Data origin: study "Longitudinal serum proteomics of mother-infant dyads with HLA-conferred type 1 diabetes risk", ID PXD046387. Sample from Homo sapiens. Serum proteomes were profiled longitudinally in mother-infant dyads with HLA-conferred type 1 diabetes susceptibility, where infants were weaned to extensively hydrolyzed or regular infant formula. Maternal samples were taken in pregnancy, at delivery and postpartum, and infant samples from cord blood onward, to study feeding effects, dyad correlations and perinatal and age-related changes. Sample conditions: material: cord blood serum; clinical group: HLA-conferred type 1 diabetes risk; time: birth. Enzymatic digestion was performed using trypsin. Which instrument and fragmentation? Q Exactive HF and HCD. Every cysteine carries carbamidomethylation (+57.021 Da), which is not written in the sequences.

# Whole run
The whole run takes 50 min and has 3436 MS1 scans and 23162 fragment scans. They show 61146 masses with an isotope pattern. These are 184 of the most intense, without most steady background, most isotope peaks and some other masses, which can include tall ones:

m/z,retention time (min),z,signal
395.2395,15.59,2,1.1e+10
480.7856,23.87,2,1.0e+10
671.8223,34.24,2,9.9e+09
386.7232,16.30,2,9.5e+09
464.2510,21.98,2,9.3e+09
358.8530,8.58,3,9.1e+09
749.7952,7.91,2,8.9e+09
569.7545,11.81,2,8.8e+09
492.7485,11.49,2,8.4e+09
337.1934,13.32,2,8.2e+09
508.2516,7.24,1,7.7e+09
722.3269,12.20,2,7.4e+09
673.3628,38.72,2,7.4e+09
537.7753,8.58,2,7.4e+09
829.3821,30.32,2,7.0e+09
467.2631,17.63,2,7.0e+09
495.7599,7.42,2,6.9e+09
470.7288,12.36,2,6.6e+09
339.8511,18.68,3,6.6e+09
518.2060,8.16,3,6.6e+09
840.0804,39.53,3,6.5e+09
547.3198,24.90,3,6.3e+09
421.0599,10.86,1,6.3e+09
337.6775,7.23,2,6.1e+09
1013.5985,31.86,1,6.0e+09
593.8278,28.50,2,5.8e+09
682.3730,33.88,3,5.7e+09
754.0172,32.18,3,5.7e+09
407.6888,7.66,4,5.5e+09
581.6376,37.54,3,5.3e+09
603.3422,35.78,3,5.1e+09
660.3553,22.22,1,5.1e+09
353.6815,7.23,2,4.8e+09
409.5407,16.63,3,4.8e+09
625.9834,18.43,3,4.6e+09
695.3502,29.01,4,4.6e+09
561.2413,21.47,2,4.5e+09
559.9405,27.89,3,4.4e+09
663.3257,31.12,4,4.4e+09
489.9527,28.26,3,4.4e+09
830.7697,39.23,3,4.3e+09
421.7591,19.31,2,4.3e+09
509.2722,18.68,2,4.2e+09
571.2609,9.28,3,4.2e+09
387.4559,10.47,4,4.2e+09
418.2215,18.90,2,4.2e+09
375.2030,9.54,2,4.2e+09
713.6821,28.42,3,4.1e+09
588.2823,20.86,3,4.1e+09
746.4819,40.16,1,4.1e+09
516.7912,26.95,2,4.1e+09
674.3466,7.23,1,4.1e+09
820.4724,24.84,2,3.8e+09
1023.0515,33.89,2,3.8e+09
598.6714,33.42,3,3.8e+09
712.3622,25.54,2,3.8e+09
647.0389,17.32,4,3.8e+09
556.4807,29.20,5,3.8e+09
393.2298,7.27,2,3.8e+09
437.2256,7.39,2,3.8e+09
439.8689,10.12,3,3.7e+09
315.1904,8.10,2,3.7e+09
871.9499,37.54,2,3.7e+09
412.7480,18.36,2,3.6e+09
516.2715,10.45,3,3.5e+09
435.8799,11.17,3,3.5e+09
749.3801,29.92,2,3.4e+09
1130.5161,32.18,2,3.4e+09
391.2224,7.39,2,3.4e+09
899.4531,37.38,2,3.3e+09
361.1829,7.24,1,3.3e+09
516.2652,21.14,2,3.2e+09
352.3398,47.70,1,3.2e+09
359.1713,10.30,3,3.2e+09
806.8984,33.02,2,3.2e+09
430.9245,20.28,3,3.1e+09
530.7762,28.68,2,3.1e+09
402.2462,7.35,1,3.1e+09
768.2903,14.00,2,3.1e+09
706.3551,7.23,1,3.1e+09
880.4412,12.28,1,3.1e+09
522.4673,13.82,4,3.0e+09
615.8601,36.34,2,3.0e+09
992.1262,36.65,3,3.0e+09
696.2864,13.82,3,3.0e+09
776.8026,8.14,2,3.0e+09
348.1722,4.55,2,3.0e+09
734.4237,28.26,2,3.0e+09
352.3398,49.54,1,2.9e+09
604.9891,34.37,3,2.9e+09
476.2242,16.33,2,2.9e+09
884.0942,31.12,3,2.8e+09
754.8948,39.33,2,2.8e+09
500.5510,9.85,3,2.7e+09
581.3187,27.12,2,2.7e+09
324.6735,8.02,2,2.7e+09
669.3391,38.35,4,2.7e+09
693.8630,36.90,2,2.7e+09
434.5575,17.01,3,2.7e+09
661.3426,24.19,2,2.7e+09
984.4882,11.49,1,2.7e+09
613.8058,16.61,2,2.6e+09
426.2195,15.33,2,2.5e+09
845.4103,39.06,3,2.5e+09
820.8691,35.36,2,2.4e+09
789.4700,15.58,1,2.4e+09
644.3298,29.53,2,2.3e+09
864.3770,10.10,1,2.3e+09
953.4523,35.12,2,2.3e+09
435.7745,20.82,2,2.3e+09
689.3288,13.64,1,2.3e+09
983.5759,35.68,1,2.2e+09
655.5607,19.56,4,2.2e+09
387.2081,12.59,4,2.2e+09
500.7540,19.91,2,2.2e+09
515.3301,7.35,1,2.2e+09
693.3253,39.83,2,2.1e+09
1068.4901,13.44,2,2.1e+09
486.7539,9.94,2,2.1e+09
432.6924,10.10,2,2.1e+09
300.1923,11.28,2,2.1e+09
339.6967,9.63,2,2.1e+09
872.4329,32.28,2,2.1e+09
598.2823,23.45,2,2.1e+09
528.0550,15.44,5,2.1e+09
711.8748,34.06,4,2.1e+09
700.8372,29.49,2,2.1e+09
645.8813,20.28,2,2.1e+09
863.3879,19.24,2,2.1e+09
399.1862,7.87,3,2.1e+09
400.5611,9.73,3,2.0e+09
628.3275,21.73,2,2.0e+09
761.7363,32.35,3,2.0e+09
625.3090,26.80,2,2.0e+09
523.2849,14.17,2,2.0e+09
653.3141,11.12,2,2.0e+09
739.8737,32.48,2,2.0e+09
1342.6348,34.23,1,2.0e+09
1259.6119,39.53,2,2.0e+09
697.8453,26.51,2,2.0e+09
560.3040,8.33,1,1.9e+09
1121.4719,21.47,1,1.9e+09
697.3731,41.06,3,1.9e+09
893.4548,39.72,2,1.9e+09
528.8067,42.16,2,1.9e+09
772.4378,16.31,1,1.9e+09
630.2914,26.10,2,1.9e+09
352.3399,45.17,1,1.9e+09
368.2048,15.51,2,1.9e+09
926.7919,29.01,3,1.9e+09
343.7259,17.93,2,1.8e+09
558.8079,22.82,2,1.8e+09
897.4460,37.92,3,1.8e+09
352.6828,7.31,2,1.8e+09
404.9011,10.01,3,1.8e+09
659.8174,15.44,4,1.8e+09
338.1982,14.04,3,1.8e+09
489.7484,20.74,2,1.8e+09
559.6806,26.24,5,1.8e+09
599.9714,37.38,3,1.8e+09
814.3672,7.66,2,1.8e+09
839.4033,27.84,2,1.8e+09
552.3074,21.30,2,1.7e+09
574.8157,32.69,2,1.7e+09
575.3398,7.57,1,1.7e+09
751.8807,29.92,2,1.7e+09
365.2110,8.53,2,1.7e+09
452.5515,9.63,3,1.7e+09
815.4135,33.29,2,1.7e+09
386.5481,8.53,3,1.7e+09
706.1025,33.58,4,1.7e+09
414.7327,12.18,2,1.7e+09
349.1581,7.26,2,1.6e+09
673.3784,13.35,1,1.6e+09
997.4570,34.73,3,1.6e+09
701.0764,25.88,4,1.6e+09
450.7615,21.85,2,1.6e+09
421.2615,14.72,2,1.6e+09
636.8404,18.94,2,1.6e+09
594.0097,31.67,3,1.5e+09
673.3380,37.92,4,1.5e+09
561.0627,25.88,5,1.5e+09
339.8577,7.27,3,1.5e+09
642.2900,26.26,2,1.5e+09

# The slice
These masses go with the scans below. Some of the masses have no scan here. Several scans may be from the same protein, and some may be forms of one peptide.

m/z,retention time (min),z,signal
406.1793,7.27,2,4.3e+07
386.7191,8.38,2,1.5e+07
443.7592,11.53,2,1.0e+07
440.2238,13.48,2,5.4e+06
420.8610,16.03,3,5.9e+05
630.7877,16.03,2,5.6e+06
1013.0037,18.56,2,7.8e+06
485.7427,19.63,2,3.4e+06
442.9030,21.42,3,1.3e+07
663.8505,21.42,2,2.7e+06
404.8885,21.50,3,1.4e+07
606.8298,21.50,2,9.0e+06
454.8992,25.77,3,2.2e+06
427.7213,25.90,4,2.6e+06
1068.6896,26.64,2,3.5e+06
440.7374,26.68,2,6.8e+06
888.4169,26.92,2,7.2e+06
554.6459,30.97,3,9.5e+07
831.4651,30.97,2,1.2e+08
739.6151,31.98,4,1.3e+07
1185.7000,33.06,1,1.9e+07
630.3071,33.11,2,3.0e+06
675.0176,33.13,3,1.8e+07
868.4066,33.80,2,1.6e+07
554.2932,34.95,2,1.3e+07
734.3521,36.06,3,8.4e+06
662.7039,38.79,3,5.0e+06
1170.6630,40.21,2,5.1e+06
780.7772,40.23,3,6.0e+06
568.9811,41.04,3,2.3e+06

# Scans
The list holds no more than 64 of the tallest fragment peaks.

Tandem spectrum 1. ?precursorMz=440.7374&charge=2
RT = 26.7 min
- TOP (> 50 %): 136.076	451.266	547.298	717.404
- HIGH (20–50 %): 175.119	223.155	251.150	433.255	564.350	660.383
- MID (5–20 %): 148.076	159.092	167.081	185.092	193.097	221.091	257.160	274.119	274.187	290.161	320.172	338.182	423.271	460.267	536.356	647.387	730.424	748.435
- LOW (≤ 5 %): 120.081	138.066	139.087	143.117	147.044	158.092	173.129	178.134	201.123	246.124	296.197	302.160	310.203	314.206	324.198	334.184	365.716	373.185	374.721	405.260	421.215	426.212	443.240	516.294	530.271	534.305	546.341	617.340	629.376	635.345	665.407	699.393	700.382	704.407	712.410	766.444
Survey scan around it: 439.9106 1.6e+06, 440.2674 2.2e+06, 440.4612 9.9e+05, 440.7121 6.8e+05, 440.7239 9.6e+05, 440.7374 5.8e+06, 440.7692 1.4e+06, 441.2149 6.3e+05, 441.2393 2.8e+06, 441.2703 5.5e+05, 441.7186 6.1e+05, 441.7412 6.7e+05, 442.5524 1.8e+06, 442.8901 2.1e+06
Annotated peaks: y1 at 175.119, y2 at 274.187, y3 at 460.267, y4 at 547.298, y5 at 660.383, y6 at 717.404, b2 at 221.091, y1-NH3 at 158.092, y2-NH3 at 257.160, y3-NH3 at 443.240, y4-NH3 at 530.271, y6-H2O at 699.393, y6-NH3 at 700.382, a2 at 193.097, int. IS-CO at 173.129, int. IS at 201.123, int. SW-CO at 246.124, int. SW at 274.119, int. SWV at 373.185, immonium Y at 136.076, immonium W at 159.092
Possible identities:
  YGISWVR | 0.99
Protein: Immunoglobulin heavy variable 1-18 (IGHV1-18, A0A0C4DH31)

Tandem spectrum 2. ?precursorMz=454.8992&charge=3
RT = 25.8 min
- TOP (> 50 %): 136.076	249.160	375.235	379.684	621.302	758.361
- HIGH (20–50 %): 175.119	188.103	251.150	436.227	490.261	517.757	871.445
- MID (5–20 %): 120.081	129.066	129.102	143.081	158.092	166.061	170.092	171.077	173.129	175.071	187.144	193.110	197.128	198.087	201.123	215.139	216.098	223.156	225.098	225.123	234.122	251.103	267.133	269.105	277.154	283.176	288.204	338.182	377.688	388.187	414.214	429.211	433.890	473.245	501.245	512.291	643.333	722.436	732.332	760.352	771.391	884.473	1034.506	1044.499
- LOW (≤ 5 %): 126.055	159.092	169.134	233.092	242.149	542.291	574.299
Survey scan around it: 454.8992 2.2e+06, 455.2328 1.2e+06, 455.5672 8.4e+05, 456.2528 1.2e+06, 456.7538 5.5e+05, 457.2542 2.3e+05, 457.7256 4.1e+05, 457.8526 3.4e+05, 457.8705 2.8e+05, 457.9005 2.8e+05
Annotated peaks: y1 at 175.119, y2 at 288.204, y6 at 758.361, y6^2 at 379.684, y7 at 871.445, y7^2 at 436.227, y8 at 1034.506, y8^2 at 517.757, y9^2 at 574.299, b2 at 216.098, y1-NH3 at 158.092, b2-H2O at 198.087, a2 at 188.103, immonium Y at 136.076
Possible identities:
  NTLYLQMNN[-17.0265]LR | 0.30
  NTLYLQMN[-17.0265]NLR | 0.25
  NTLYLQ[-17.0265]MNNLR | 0.10
Protein: Probable non-functional immunoglobulin heavy variable 3-38 (IGHV3-38, A0A0C4DH36), if the peptide is right

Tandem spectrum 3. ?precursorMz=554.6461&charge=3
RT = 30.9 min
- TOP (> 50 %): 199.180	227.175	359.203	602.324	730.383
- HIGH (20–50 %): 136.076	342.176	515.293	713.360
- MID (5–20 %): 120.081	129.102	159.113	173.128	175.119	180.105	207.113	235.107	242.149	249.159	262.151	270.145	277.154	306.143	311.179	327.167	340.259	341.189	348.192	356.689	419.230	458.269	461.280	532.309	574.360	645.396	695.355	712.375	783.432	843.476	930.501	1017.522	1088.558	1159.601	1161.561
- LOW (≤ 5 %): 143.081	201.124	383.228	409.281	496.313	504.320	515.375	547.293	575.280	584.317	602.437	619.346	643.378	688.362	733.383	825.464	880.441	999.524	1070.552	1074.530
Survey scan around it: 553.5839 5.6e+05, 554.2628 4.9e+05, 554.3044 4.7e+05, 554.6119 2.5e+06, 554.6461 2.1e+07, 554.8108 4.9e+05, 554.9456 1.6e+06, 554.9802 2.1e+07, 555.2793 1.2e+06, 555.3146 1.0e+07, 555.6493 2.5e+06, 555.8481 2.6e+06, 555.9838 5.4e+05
Annotated peaks: y1 at 175.119, y2 at 262.151, y3 at 359.203, y3^2 at 180.105, y4 at 458.269, y5 at 515.293, y6 at 602.324, y7 at 730.383, y9 at 930.501, y10 at 1017.522, y11 at 1088.558, y12 at 1159.601, b2 at 227.175, b3 at 340.259, b5 at 574.360, b6 at 645.396, y3-H2O at 341.189, y3-NH3 at 342.176, y6-H2O at 584.317, y7-H2O at 712.375, y7-NH3 at 713.360, y7-H2O^2 at 356.689, y8-H2O at 825.464, y10-H2O at 999.524, y11-H2O at 1070.552, a2 at 199.180, int. AA at 143.081, int. SL-CO at 173.128, int. SL at 201.124, int. YA-CO at 207.113, int. YA at 235.107, int. LQ at 242.149, int. IY-CO at 249.159, int. IY at 277.154, int. YAA at 306.143, int. IYA at 348.192, int. IYAA at 419.230, immonium Y at 136.076
Possible identities:
  LLIYAASSLQSGVPSR | 0.99
Protein: Immunoglobulin kappa variable 1-39 (IGKV1-39, P01597) (or a close relative)

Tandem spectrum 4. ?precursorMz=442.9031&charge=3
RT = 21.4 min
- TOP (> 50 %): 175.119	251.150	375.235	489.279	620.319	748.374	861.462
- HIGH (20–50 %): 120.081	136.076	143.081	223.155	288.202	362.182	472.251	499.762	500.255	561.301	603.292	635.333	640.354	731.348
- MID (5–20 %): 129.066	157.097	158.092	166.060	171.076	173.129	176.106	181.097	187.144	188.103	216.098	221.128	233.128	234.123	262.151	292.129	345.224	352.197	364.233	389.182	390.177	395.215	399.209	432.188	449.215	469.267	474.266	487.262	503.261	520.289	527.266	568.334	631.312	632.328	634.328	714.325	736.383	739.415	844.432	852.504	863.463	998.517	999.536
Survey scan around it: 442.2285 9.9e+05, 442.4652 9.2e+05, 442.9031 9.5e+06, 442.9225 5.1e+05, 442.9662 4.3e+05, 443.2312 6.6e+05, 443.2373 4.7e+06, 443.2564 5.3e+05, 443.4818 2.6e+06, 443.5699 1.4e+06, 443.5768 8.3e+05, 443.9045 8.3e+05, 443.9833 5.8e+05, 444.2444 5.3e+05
Annotated peaks: y1 at 175.119, y2 at 288.202, y3 at 375.235, y4 at 489.279, y5 at 620.319, y6 at 748.374, y7 at 861.462, y8 at 998.517, y8^2 at 499.762, b2 at 216.098, y1-NH3 at 158.092, y4-NH3 at 472.251, y5-NH3 at 603.292, y6-NH3 at 731.348, y7-NH3 at 844.432, b4-NH3 at 449.215, a2 at 188.103, int. LH-CO at 223.155, int. LH at 251.150, int. TLH at 352.197, int. LHL at 364.233
Possible identities:
  NTLHLQMNSLR | 0.99
Protein: Probable non-functional immunoglobulin heavy variable 3-38-3 (IGHV3-38-3, P0DTE1)

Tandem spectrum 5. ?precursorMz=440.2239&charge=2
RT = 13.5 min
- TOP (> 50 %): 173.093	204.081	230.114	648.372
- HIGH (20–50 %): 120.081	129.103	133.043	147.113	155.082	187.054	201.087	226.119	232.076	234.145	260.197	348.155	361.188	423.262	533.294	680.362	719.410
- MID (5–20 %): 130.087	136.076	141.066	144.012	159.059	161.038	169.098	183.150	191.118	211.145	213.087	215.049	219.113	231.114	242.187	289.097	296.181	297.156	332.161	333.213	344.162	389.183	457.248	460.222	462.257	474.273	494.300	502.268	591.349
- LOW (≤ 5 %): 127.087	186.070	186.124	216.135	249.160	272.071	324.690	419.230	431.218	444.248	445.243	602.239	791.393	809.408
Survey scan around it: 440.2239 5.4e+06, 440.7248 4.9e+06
Annotated peaks: y1 at 147.113, y2 at 260.197, y3 at 423.262, y4 at 494.300, y5 at 591.349, y5^2 at 296.181, y6 at 648.372, y6^2 at 324.690, y7 at 719.410, b2 at 232.076, b3 at 289.097, y1-H2O at 129.103, y1-NH3 at 130.087, y2-H2O at 242.187, b6-H2O at 602.239, a1 at 133.043, a2 at 204.081, precursor-H2O^2 at 431.218, int. AGP at 226.119, int. AGPA at 297.156, int. PAY at 332.161, int. GPAY at 389.183, int. PAYL at 445.243, immonium Y at 136.076
Possible identities:
  CAGPAYLK | 0.99
Protein: Carboxypeptidase N subunit 2 (CPN2, P22792)

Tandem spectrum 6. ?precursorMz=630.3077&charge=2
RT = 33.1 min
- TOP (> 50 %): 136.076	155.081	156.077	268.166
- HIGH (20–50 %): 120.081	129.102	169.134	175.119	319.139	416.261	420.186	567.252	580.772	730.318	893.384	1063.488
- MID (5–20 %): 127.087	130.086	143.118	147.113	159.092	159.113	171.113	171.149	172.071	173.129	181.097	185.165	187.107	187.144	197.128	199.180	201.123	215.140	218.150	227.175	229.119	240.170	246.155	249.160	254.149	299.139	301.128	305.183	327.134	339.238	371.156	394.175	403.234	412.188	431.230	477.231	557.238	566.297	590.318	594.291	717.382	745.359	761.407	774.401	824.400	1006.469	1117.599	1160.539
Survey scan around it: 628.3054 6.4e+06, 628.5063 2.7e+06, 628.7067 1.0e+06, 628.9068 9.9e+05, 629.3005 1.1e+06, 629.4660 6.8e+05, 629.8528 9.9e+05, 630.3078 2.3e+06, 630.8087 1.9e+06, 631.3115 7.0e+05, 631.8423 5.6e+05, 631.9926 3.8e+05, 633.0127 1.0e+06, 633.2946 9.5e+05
Annotated peaks: y1 at 156.077, y2 at 319.139, y3 at 420.186, y4 at 567.252, y5 at 730.318, y6 at 893.384, y7 at 1006.469, y8 at 1063.488, y9 at 1160.539, y9^2 at 580.772, b2 at 197.128, b3 at 254.149, y2-H2O at 301.128, a2 at 169.134, int. PG-CO at 127.087, int. GL-CO at 143.118, int. PG at 155.081, int. GL at 171.113, int. PGL at 268.166, int. YY-CO at 299.139, int. YY at 327.134, int. YFT-H2O at 394.175, int. YFT at 412.188, int. PGLY at 431.230, int. PGLYY at 594.291, immonium F at 120.081, immonium Y at 136.076
Possible identities:
  VPGLYYFTYH | 0.99
Protein: Complement C1q subcomponent subunit B (C1QB, P02746)

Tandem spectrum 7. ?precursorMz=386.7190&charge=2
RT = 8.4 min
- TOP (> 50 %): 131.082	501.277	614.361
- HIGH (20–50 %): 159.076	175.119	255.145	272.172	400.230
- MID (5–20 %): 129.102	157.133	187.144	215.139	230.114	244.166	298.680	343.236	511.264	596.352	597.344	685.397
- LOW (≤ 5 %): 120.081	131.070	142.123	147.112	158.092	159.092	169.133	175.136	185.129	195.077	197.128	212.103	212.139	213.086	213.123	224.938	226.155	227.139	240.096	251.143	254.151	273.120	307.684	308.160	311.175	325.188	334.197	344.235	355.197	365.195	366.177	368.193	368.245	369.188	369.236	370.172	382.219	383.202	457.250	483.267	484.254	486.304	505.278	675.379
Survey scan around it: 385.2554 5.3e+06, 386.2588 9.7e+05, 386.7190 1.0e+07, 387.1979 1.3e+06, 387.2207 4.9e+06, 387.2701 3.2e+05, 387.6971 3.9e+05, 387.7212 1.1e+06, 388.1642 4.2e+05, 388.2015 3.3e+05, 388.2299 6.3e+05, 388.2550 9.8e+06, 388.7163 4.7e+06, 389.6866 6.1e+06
Annotated peaks: y1 at 175.119, y2 at 272.172, y3 at 400.230, y4 at 501.277, y4^2 at 251.143, y5 at 614.361, y5^2 at 307.684, y6 at 685.397, b2 at 159.076, y1-NH3 at 158.092, y2-NH3 at 255.145, y3-H2O at 382.219, y3-NH3 at 383.202, y4-H2O at 483.267, y4-NH3 at 484.254, y5-H2O at 596.352, y5-H2O^2 at 298.680, y6-H2O^2 at 334.197, b3-H2O at 254.151, b4-H2O at 355.197, a2 at 131.082, a3 at 244.166, int. AL-CO at 157.133, int. AL at 185.129, int. LT-CO at 187.144, int. LT-H2O at 197.128, int. TQ-H2O at 212.103, int. LT at 215.139, int. TQ at 230.114
Possible identities:
  SALTQPR | 0.99
Protein: Immunoglobulin lambda variable 2-11 (IGLV2-11, P01706)

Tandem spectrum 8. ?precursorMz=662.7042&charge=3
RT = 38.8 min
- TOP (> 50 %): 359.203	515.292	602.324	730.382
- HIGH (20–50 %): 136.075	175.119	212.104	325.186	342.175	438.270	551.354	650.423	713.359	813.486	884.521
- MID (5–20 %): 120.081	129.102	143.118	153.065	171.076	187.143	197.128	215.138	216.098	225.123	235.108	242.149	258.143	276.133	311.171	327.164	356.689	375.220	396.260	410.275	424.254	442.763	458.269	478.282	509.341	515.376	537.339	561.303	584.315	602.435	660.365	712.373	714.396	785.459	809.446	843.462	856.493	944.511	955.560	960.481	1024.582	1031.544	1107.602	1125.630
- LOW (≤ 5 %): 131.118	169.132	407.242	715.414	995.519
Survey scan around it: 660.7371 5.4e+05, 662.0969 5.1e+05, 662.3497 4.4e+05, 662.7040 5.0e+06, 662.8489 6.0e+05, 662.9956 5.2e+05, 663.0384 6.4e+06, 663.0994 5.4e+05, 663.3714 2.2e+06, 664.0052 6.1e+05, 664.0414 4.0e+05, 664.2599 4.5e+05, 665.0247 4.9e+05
Annotated peaks: y1 at 175.119, y3 at 359.203, y4 at 458.269, y5 at 515.292, y6 at 602.324, y7 at 730.382, y8 at 843.462, b3 at 325.186, b4 at 438.270, b5 at 551.354, y3-NH3 at 342.175, y6-H2O at 584.315, y7-H2O at 712.373, y7-NH3 at 713.359, y7-H2O^2 at 356.689, b11-H2O at 1125.630, a4 at 410.275, int. VP-CO at 169.132, int. VP at 197.128, int. QS at 216.098, int. YA at 235.108, int. LQ at 242.149, immonium Y at 136.075
Possible identities:
  APK[+27.9949]LLIYAASSLQSGVPSR | 0.50
  [+27.9949]-APKLLIYAASSLQSGVPSR | 0.40
Protein: Immunoglobulin kappa variable 1-39 (IGKV1-39, P01597) (or a close relative)

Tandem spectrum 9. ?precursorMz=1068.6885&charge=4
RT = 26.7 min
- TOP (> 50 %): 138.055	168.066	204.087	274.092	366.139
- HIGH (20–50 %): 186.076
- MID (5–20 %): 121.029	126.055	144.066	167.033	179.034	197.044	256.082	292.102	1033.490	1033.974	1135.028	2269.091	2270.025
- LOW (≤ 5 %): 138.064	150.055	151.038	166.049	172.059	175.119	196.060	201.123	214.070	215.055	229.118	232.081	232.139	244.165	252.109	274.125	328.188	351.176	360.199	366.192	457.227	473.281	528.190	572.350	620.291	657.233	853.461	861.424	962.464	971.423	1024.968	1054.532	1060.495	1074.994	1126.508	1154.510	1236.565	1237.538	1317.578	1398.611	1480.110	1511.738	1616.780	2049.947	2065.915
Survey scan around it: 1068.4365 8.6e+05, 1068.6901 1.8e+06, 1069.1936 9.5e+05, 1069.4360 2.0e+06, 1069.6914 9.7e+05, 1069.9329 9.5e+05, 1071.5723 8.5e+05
Annotated peaks: nothing assigned
Possible identities: unidentified

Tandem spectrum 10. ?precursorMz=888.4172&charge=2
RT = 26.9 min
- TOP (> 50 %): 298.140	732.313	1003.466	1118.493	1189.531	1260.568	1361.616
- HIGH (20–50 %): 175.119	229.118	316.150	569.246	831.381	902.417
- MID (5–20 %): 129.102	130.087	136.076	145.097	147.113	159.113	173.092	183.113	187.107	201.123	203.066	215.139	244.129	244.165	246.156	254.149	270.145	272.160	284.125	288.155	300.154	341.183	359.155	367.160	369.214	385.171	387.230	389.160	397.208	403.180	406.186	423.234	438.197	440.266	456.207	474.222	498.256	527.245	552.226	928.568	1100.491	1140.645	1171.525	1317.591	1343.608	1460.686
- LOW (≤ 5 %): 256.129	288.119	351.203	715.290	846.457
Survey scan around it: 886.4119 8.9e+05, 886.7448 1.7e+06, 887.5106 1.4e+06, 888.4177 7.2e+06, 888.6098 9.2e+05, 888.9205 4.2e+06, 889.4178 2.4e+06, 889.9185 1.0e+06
Annotated peaks: y1 at 175.119, y2 at 246.156, y3 at 406.186, y4 at 569.246, y5 at 732.313, y6 at 831.381, y7 at 902.417, y8 at 1003.466, y9 at 1118.493, y10 at 1189.531, y11 at 1260.568, y12 at 1361.616, y13 at 1460.686, b2 at 201.123, b3 at 316.150, y3-NH3 at 389.160, y4-NH3 at 552.226, y5-NH3 at 715.290, y9-H2O at 1100.491, y10-H2O at 1171.525, y12-H2O at 1343.608, b2-H2O at 183.113, b3-H2O at 298.140, b4-H2O at 397.208, b5-H2O at 498.256, a3 at 288.155, int. TA-CO at 145.097, int. TA at 173.092, int. SS[+27.9949] at 203.066, int. TAA at 244.129, int. VTA-H2O at 254.149, int. VTA at 272.160, int. ADT at 288.119, int. TAAD at 359.155, int. SS[+27.9949]VT at 403.180, immonium Y at 136.076
Possible identities:
  LSS[+27.9949]VTAADTAVYYCAR | 0.65
  [+27.9949]-LSSVTAADTAVYYCAR | 0.20
  LS[+27.9949]SVTAADTAVYYCAR | 0.05
Protein: Immunoglobulin heavy variable 4-38-2 (IGHV4-38-2, P0DP08) (or a close relative)

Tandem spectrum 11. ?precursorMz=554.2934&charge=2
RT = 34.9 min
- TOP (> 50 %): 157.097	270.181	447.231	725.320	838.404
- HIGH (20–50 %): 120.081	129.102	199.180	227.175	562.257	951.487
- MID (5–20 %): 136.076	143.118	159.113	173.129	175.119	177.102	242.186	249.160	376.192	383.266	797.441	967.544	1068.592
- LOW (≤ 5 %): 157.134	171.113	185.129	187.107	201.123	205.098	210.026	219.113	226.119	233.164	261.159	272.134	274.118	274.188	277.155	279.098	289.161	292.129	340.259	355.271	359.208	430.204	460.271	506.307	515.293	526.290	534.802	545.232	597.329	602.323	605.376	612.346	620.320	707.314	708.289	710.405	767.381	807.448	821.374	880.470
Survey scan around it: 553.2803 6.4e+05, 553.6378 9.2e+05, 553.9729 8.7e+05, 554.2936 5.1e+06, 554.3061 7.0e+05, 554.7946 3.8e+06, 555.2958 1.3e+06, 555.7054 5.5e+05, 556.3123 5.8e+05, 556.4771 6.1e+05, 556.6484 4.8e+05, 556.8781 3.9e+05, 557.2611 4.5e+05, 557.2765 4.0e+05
Annotated peaks: y1 at 175.119, y2 at 289.161, y3 at 376.192, y4 at 447.231, y5 at 562.257, y6 at 725.320, y7 at 838.404, y8 at 951.487, b1 at 157.097, b2 at 270.181, b3 at 383.266, y2-NH3 at 272.134, y4-NH3 at 430.204, y5-NH3 at 545.232, y6-H2O at 707.314, y6-NH3 at 708.289, y7-NH3 at 821.374, a1 at 129.102, a2 at 242.186, a3 at 355.271, int. LI-CO at 199.180, int. LI at 227.175, int. IY-CO at 249.160, int. IY at 277.155, int. YD at 279.098, immonium Y at 136.076
Possible identities:
  [+43.0058]-LLIYDASNR | 0.90
Protein: Immunoglobulin kappa variable 3-11 (IGKV3-11, P04433) (or a close relative)

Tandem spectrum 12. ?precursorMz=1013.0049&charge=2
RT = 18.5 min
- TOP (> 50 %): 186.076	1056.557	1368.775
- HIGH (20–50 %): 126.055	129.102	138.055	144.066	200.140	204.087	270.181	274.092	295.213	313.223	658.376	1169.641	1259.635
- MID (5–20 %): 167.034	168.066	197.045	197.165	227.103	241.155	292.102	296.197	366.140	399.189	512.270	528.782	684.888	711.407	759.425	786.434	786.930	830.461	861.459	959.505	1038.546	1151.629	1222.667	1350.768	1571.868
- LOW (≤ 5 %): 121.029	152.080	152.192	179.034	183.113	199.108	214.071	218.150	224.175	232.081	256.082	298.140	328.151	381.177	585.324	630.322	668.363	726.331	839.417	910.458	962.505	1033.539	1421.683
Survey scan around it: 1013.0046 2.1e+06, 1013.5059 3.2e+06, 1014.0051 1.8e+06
Annotated peaks: nothing assigned
Possible identities: not identified

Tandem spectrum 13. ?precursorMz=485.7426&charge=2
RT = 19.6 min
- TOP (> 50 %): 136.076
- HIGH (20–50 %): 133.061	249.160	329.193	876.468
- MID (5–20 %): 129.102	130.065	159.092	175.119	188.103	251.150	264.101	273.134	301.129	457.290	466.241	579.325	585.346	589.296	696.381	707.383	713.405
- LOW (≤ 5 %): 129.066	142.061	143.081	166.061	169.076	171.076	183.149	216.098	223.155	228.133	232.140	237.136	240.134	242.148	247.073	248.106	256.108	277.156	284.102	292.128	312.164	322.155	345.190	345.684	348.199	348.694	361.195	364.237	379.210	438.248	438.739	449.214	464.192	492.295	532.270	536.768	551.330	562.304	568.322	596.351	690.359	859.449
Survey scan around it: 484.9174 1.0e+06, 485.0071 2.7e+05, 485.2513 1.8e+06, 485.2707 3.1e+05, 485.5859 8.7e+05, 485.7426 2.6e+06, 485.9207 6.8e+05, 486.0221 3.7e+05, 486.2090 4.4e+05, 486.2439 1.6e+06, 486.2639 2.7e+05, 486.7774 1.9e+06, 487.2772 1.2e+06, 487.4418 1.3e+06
Compared with scan 4, the neutral mass is about 356.22 Da lighter. Shared peaks include scan 4's b2. Moved by the same mass: that scan's y4 to 133.061 (y1 here), y5 to 264.101 (y2 here).
Annotated peaks: y1 at 133.061, y2 at 264.101, b2 at 216.098, b4 at 466.241, b5 at 579.325, b6 at 707.383, y2-NH3 at 247.073, b4-NH3 at 449.214, b5-NH3 at 562.304, b6-NH3 at 690.359, b6-H2O^2 at 345.190, b6-NH3^2 at 345.684, a2 at 188.103, a4 at 438.248, a5 at 551.330
Possible identities:
  NTLHLQMN | 0.98
Protein: Probable non-functional immunoglobulin heavy variable 3-38-3 (IGHV3-38-3, P0DTE1)

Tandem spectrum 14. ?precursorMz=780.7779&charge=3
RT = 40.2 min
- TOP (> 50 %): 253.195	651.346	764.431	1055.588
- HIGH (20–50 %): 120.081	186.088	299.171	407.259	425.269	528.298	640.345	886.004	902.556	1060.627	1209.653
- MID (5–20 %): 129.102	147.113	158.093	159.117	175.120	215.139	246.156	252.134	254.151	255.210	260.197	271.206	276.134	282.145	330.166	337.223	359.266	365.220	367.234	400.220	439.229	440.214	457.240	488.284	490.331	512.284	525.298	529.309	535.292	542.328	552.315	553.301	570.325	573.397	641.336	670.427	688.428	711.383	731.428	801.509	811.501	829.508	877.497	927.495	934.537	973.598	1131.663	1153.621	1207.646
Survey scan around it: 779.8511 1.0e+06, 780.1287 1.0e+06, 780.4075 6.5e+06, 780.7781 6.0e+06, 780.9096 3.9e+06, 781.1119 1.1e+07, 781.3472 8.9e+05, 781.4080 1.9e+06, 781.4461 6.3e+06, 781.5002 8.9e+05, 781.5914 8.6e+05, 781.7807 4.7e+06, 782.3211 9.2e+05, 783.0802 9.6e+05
Annotated peaks: y1 at 147.113, y2 at 260.197, y3 at 359.266, y5 at 573.397, y6 at 688.428, y7 at 801.509, y8 at 902.556, y9 at 973.598, y10 at 1060.627, y11 at 1131.663, y17^2 at 886.004, b2 at 186.088, b3 at 299.171, b4 at 400.220, b5 at 457.240, b6 at 570.325, b8 at 764.431, b10 at 934.537, y1-H2O at 129.102, y17-NH3^2 at 877.497, b3-NH3 at 282.145, b5-H2O at 439.229, b5-NH3 at 440.214, b6-H2O at 552.315, b6-NH3 at 553.301, a2 at 158.093, a6 at 542.328, int. LT at 215.139, int. PPG at 252.134, int. FQ at 276.134, int. TLD at 330.166, int. GLPP at 365.220, int. PPGLF at 512.284, int. PPGLFQ at 640.345, immonium F at 120.081
Possible identities:
  NALTGLPPGLFQASATLDTLVLK | 0.99
Protein: Leucine-rich alpha-2-glycoprotein (LRG1, P02750)

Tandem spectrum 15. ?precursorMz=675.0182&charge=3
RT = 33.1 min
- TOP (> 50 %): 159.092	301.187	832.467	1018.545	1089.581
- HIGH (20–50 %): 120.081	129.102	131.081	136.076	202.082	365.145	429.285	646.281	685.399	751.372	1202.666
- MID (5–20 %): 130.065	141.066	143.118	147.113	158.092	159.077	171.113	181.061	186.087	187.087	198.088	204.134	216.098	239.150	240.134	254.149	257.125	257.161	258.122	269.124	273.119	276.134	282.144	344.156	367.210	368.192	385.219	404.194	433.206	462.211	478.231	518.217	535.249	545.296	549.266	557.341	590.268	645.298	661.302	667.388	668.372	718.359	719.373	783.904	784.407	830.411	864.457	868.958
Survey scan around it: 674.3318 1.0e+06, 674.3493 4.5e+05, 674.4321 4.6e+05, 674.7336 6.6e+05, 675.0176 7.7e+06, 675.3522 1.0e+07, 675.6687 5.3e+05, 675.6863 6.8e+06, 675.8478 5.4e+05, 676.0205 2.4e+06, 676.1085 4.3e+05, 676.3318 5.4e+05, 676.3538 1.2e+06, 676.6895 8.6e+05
Annotated peaks: y1 at 147.113, y2 at 204.134, y3 at 301.187, y4 at 429.285, y5 at 557.341, y6 at 685.399, y7 at 832.467, y8 at 1018.545, y9 at 1089.581, y9^2 at 545.296, y10 at 1202.666, y13^2 at 783.904, y15^2 at 868.958, b2 at 159.077, b4 at 344.156, y1-H2O at 129.102, y6-NH3 at 668.372, b2-H2O at 141.066, b3-H2O at 269.124, a2 at 131.081, int. GI-CO at 143.118, int. QG-CO at 158.092, int. GI at 171.113, int. QG at 186.087, int. SQ-H2O at 198.088, int. SN at 202.082, int. SQ at 216.098, int. QQ at 257.125, int. QK at 257.161, int. AW at 258.122, int. SQG at 273.119, int. FQ at 276.134, int. SNY at 365.145, int. QQK at 385.219, int. FQQ at 404.194, int. WFQ at 462.211, int. ISNY at 478.231, int. WFQQ at 590.268, immonium F at 120.081, immonium Y at 136.076, immonium W at 159.092, y13^2+i at 784.407
Possible identities:
  ASQGISNYLAWFQQKPGK | 0.99
Protein: Immunoglobulin kappa variable 1-16 (IGKV1-16, P04430)

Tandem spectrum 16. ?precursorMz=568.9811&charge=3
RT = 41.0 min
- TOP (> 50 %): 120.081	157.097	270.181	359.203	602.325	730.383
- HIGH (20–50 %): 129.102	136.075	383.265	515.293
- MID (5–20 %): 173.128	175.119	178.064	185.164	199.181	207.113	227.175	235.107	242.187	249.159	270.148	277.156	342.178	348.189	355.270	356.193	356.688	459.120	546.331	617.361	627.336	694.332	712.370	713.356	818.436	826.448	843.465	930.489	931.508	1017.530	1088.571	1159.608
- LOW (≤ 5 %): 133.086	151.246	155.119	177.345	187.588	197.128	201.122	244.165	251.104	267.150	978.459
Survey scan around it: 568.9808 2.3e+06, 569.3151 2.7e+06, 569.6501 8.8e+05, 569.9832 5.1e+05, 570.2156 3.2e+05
Relative to scan 3, the neutral mass is about 43.00 Da heavier. Shared peaks include scan 3's y1, y3, y5, y6, y7, y10, y11 and y12. Moved by the same mass: that scan's b2 to 270.181, b3 to 383.265, b5 to 617.361.
Annotated peaks: y1 at 175.119, y3 at 359.203, y5 at 515.293, y6 at 602.325, y7 at 730.383, y8 at 843.465, y10 at 1017.530, y11 at 1088.571, y12 at 1159.608, b1 at 157.097, b2 at 270.181, b3 at 383.265, b4 at 546.331, b5 at 617.361, y3-NH3 at 342.178, y7-H2O at 712.370, y7-NH3 at 713.356, y7-H2O^2 at 356.688, y8-NH3 at 826.448, a1 at 129.102, a2 at 242.187, a3 at 355.270, int. SL-CO at 173.128, int. VP at 197.128, int. LI-CO at 199.181, int. SL at 201.122, int. YA-CO at 207.113, int. LI at 227.175, int. YA at 235.107, int. IY-CO at 249.159, int. IY at 277.156, int. IYA at 348.189, immonium Y at 136.075
Possible identities:
  [+43.0058]-LLIYAASSLQSGVPSR | 0.85
Protein: Immunoglobulin kappa variable 1-39 (IGKV1-39, P01597) (or a close relative)

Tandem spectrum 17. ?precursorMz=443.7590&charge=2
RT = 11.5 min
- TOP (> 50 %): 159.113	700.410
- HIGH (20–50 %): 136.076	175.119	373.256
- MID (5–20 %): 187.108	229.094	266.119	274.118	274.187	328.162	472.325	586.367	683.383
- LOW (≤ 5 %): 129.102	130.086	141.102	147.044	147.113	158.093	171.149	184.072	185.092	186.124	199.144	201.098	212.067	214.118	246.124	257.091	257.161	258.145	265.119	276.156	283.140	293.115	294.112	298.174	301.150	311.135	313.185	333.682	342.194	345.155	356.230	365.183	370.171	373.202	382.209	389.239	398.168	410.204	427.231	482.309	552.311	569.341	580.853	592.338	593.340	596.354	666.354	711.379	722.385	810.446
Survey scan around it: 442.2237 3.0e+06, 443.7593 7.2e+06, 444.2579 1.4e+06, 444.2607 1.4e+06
Annotated peaks: y1 at 175.119, y2 at 274.187, y3 at 373.256, y4 at 472.325, y5 at 586.367, y6 at 700.410, b2 at 187.108, b3 at 301.150, y1-NH3 at 158.093, y2-NH3 at 257.161, y3-NH3 at 356.230, y5-NH3 at 569.341, y6-NH3 at 683.383, y6-NH3^2 at 342.194, b3-H2O at 283.140, b4-NH3 at 398.168, a2 at 159.113, int. VV-CO at 171.149, int. VN-CO at 186.124, int. VV at 199.144, int. NN-CO at 201.098, int. VN at 214.118, int. NN at 229.094, int. NVV at 313.185, int. VNN at 328.162, int. VNNV at 427.231
Possible identities:
  SVNNVVVR | 0.99
Protein: Attractin (ATRN, O75882)

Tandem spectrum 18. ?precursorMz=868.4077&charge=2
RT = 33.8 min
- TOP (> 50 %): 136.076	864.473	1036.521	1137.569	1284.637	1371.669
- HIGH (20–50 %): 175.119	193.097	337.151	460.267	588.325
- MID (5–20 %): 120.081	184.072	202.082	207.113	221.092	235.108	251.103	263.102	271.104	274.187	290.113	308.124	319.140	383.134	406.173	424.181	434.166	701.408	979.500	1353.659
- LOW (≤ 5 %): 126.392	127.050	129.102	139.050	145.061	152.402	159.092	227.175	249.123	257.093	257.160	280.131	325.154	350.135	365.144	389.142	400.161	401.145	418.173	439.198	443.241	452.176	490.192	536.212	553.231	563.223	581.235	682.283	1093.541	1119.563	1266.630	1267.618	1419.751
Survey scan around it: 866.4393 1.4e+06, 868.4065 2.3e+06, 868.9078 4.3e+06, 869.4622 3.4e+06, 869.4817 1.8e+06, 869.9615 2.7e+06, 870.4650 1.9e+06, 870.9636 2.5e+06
Annotated peaks: nothing assigned
Possible identities: no peptide assigned

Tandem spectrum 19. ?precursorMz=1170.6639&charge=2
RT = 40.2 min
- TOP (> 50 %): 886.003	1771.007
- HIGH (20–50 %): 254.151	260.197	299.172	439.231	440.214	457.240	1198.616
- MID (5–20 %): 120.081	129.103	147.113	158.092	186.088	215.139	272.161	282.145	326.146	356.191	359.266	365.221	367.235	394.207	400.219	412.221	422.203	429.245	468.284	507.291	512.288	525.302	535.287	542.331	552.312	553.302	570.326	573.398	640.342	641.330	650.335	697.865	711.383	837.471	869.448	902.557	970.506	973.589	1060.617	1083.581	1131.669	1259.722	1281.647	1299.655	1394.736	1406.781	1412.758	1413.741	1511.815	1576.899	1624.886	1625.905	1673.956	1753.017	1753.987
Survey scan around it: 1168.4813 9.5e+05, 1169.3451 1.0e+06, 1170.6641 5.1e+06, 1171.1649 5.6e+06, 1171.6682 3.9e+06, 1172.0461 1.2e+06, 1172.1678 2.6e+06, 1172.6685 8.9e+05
Same neutral mass as scan 14, at another charge and at about the same time. Recurring here: scan 14's y2, y3, y5, y8, y9, y10, y11 and y17^2.
Annotated peaks: y1 at 147.113, y2 at 260.197, y3 at 359.266, y5 at 573.398, y8 at 902.557, y9 at 973.589, y10 at 1060.617, y11 at 1131.669, y12 at 1259.722, y13 at 1406.781, y15 at 1576.899, y16 at 1673.956, y16^2 at 837.471, y17 at 1771.007, y17^2 at 886.003, b2 at 186.088, b3 at 299.172, b4 at 400.219, b5 at 457.240, b6 at 570.326, y1-H2O at 129.103, y17-NH3 at 1753.987, b3-NH3 at 282.145, b5-H2O at 439.231, b5-NH3 at 440.214, b6-H2O at 552.312, b6-NH3 at 553.302, a2 at 158.092, a5 at 429.245, a6 at 542.331, int. LT at 215.139, int. LTG-H2O at 254.151, int. LTG at 272.161, int. GLPP at 365.221, int. PPGLF at 512.288, int. PPGLFQ at 640.342, immonium F at 120.081
Possible identities:
  NALTGLPPGLFQASATLDTLVLK | 0.99
Protein: Leucine-rich alpha-2-glycoprotein (LRG1, P02750)

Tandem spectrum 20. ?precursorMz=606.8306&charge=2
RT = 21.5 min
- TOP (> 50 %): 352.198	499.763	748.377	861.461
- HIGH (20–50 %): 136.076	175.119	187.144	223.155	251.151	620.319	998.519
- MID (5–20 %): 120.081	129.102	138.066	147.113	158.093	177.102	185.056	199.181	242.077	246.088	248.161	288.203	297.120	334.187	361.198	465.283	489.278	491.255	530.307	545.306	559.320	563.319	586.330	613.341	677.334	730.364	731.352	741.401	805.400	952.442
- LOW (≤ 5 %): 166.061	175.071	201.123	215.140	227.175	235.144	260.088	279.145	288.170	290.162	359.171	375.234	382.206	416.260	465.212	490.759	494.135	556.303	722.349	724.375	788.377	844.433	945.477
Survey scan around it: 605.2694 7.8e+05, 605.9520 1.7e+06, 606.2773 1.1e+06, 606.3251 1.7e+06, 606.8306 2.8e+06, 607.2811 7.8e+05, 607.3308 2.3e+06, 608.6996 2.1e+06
Compared with scan 4, the neutral mass is about 114.04 Da lighter. Recurring here: that scan's y2, y3, y4, y5, y6, y7, y8 and y8^2.
Annotated peaks: y1 at 175.119, y2 at 288.203, y3 at 375.234, y4 at 489.278, y5 at 620.319, y6 at 748.377, y7 at 861.461, y8 at 998.519, y8^2 at 499.763, y9^2 at 556.303, b2 at 215.140, b3 at 352.198, b4 at 465.283, b6 at 724.375, y1-NH3 at 158.093, y6-H2O at 730.364, y6-NH3 at 731.352, y7-NH3 at 844.433, y8-H2O^2 at 490.759, y8-NH3^2 at 491.255, b3-H2O at 334.187, b5-H2O^2 at 288.170, a2 at 187.144, int. SL at 201.123, int. LH-CO at 223.155, int. LH at 251.151
Possible identities:
  TLHLQMNSLR | 0.99
Protein: Probable non-functional immunoglobulin heavy variable 3-38-3 (IGHV3-38-3, P0DTE1)

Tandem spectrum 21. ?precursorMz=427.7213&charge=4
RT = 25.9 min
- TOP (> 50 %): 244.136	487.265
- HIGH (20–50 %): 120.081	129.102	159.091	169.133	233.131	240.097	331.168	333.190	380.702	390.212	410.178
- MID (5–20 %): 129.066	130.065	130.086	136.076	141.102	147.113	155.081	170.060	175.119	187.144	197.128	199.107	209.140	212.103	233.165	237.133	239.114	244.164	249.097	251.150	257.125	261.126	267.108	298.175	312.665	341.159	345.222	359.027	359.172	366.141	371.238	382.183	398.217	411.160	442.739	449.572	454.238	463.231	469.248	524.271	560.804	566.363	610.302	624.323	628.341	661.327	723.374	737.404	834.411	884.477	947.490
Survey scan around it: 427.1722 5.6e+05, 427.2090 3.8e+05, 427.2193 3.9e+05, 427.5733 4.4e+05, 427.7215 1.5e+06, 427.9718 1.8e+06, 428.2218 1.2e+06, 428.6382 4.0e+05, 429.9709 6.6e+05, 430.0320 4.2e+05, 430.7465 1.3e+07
Annotated peaks: y1 at 147.113, y2 at 333.190, y3 at 390.212, y4 at 487.265, y4^2 at 244.136, y5 at 624.323, y5^2 at 312.665, y6 at 737.404, y7 at 884.477, y7^2 at 442.739, y9^2 at 560.804, y11^3 at 449.572, b2 at 261.126, y1-H2O at 129.102, y1-NH3 at 130.086, b2-CH4SO at 197.128, b3-CH4SO at 298.175, b5-CH4SO at 524.271, b6-CH4SO at 661.327, a2 at 233.131, int. PG at 155.081, int. TP at 199.107, int. HV-CO at 209.140, int. HV at 237.133, int. EH-CO at 239.114, int. EH-H2O at 249.097, int. IH at 251.150, int. EH at 267.108, int. PGW at 341.159, int. FIH at 398.217, int. PEHV at 463.231, immonium F at 120.081, immonium W at 159.091
Possible identities:
  M[+15.9949]LTPEHVFIHPGWK | 0.99
Protein: Complement C1s subcomponent (C1S, P09871)

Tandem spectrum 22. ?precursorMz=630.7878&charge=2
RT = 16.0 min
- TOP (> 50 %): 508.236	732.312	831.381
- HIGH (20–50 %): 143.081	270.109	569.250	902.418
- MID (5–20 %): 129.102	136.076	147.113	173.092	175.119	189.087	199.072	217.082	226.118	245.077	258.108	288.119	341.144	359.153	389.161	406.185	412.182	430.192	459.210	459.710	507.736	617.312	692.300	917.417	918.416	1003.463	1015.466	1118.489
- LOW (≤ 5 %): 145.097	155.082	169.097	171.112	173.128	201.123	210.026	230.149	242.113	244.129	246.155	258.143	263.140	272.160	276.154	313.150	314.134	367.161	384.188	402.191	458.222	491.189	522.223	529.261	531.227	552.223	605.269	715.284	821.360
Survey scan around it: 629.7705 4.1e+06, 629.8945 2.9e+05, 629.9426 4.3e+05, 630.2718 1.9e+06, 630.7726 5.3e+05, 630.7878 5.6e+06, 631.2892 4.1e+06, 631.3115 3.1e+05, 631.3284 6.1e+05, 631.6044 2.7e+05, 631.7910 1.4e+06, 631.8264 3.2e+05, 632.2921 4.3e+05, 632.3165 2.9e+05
Annotated peaks: y1 at 175.119, y2 at 246.155, y3 at 406.185, y4 at 569.250, y5 at 732.312, y6 at 831.381, y7 at 902.418, y8 at 1003.463, b3 at 258.108, b4 at 359.153, b5 at 430.192, b6 at 529.261, y3-NH3 at 389.161, y4-NH3 at 552.223, y5-NH3 at 715.284, b4-H2O at 341.144, b5-H2O at 412.182, a2 at 173.092, int. AV at 171.112, int. VY at 263.140, int. EGT-H2O at 270.109, int. TAV at 272.160, int. EGT at 288.119, immonium Y at 136.076
Possible identities:
  AEGTAVYYCAR | 0.98
Protein: Probable non-functional immunoglobulin heavy variable 3-38 (IGHV3-38, A0A0C4DH36)

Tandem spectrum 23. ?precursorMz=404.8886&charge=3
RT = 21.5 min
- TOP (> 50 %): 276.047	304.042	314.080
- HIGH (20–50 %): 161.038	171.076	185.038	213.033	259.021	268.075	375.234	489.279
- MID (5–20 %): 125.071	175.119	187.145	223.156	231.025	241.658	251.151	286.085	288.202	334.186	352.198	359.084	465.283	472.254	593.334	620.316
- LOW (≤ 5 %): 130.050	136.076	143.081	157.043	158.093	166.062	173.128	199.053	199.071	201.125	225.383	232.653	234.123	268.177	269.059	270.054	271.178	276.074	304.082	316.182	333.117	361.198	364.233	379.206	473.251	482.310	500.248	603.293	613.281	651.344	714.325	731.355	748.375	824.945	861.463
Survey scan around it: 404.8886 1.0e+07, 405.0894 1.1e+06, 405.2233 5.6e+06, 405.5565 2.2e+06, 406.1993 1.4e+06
Same neutral mass as scan 20, in a different charge state and at about the same time. Shared peaks include scan 20's b4, y1, y2, y3, y4, y5, y6 and y7.
Annotated peaks: y1 at 175.119, y2 at 288.202, y3 at 375.234, y4 at 489.279, y5 at 620.316, y6 at 748.375, y7 at 861.463, b3 at 352.198, b4 at 465.283, b5 at 593.334, y1-NH3 at 158.093, y2-NH3 at 271.178, y4-NH3 at 472.254, y5-NH3 at 603.293, y6-NH3 at 731.355, b3-H2O at 334.186, a2 at 187.145, int. LHL at 364.233, int. HLQ at 379.206
Possible identities:
  TLHLQMNSLR | 0.99
Protein: Probable non-functional immunoglobulin heavy variable 3-38-3 (IGHV3-38-3, P0DTE1)

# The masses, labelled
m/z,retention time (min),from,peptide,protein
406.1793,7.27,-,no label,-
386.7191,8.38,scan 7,SALTQPR,IGLV2-11
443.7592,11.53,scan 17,SVNNVVVR,ATRN
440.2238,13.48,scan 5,CAGPAYLK,CPN2
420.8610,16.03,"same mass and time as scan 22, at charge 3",AEGTAVYYCAR,IGHV3-38
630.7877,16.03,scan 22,AEGTAVYYCAR,IGHV3-38
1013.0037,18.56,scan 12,no label,-
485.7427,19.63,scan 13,NTLHLQMN,IGHV3-38-3
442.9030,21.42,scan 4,NTLHLQMNSLR,IGHV3-38-3
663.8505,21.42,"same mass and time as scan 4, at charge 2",NTLHLQMNSLR,IGHV3-38-3
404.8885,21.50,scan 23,TLHLQMNSLR,IGHV3-38-3
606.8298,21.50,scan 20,TLHLQMNSLR,IGHV3-38-3
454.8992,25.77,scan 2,NTLYLQMNN[-17.0265]LR (only a guess),"IGHV3-38, if the peptide is right"
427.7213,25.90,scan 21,M[+15.9949]LTPEHVFIHPGWK,C1S
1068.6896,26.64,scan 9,no label,-
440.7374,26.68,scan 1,YGISWVR,IGHV1-18
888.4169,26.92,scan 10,LSS[+27.9949]VTAADTAVYYCAR (site uncertain),IGHV4-38-2 (or a close relative)
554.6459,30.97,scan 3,LLIYAASSLQSGVPSR,IGKV1-39 (or a close relative)
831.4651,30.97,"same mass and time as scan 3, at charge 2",LLIYAASSLQSGVPSR,IGKV1-39 (or a close relative)
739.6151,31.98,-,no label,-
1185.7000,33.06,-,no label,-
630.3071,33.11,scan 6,VPGLYYFTYH,C1QB
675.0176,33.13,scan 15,ASQGISNYLAWFQQKPGK,IGKV1-16
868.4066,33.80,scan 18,no label,-
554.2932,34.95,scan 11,[+43.0058]-LLIYDASNR,IGKV3-11 (or a close relative)
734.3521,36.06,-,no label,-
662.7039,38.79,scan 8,APK[+27.9949]LLIYAASSLQSGVPSR (site uncertain),IGKV1-39 (or a close relative)
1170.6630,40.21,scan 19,NALTGLPPGLFQASATLDTLVLK,LRG1
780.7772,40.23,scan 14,NALTGLPPGLFQASATLDTLVLK,LRG1
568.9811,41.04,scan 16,[+43.0058]-LLIYAASSLQSGVPSR,IGKV1-39 (or a close relative)

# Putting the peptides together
- Scans 3, 8 and 16: 2 peptides of Immunoglobulin kappa variable 1-39 (IGKV1-39, P01597). These scans cover residues 65-83 of its 117 residues. Each could also come from a close relative.
- Scans 4, 13, 20 and 23: 3 peptides of Probable non-functional immunoglobulin heavy variable 3-38-3 (IGHV3-38-3, P0DTE1). These scans cover residues 94-104 of its 115 residues.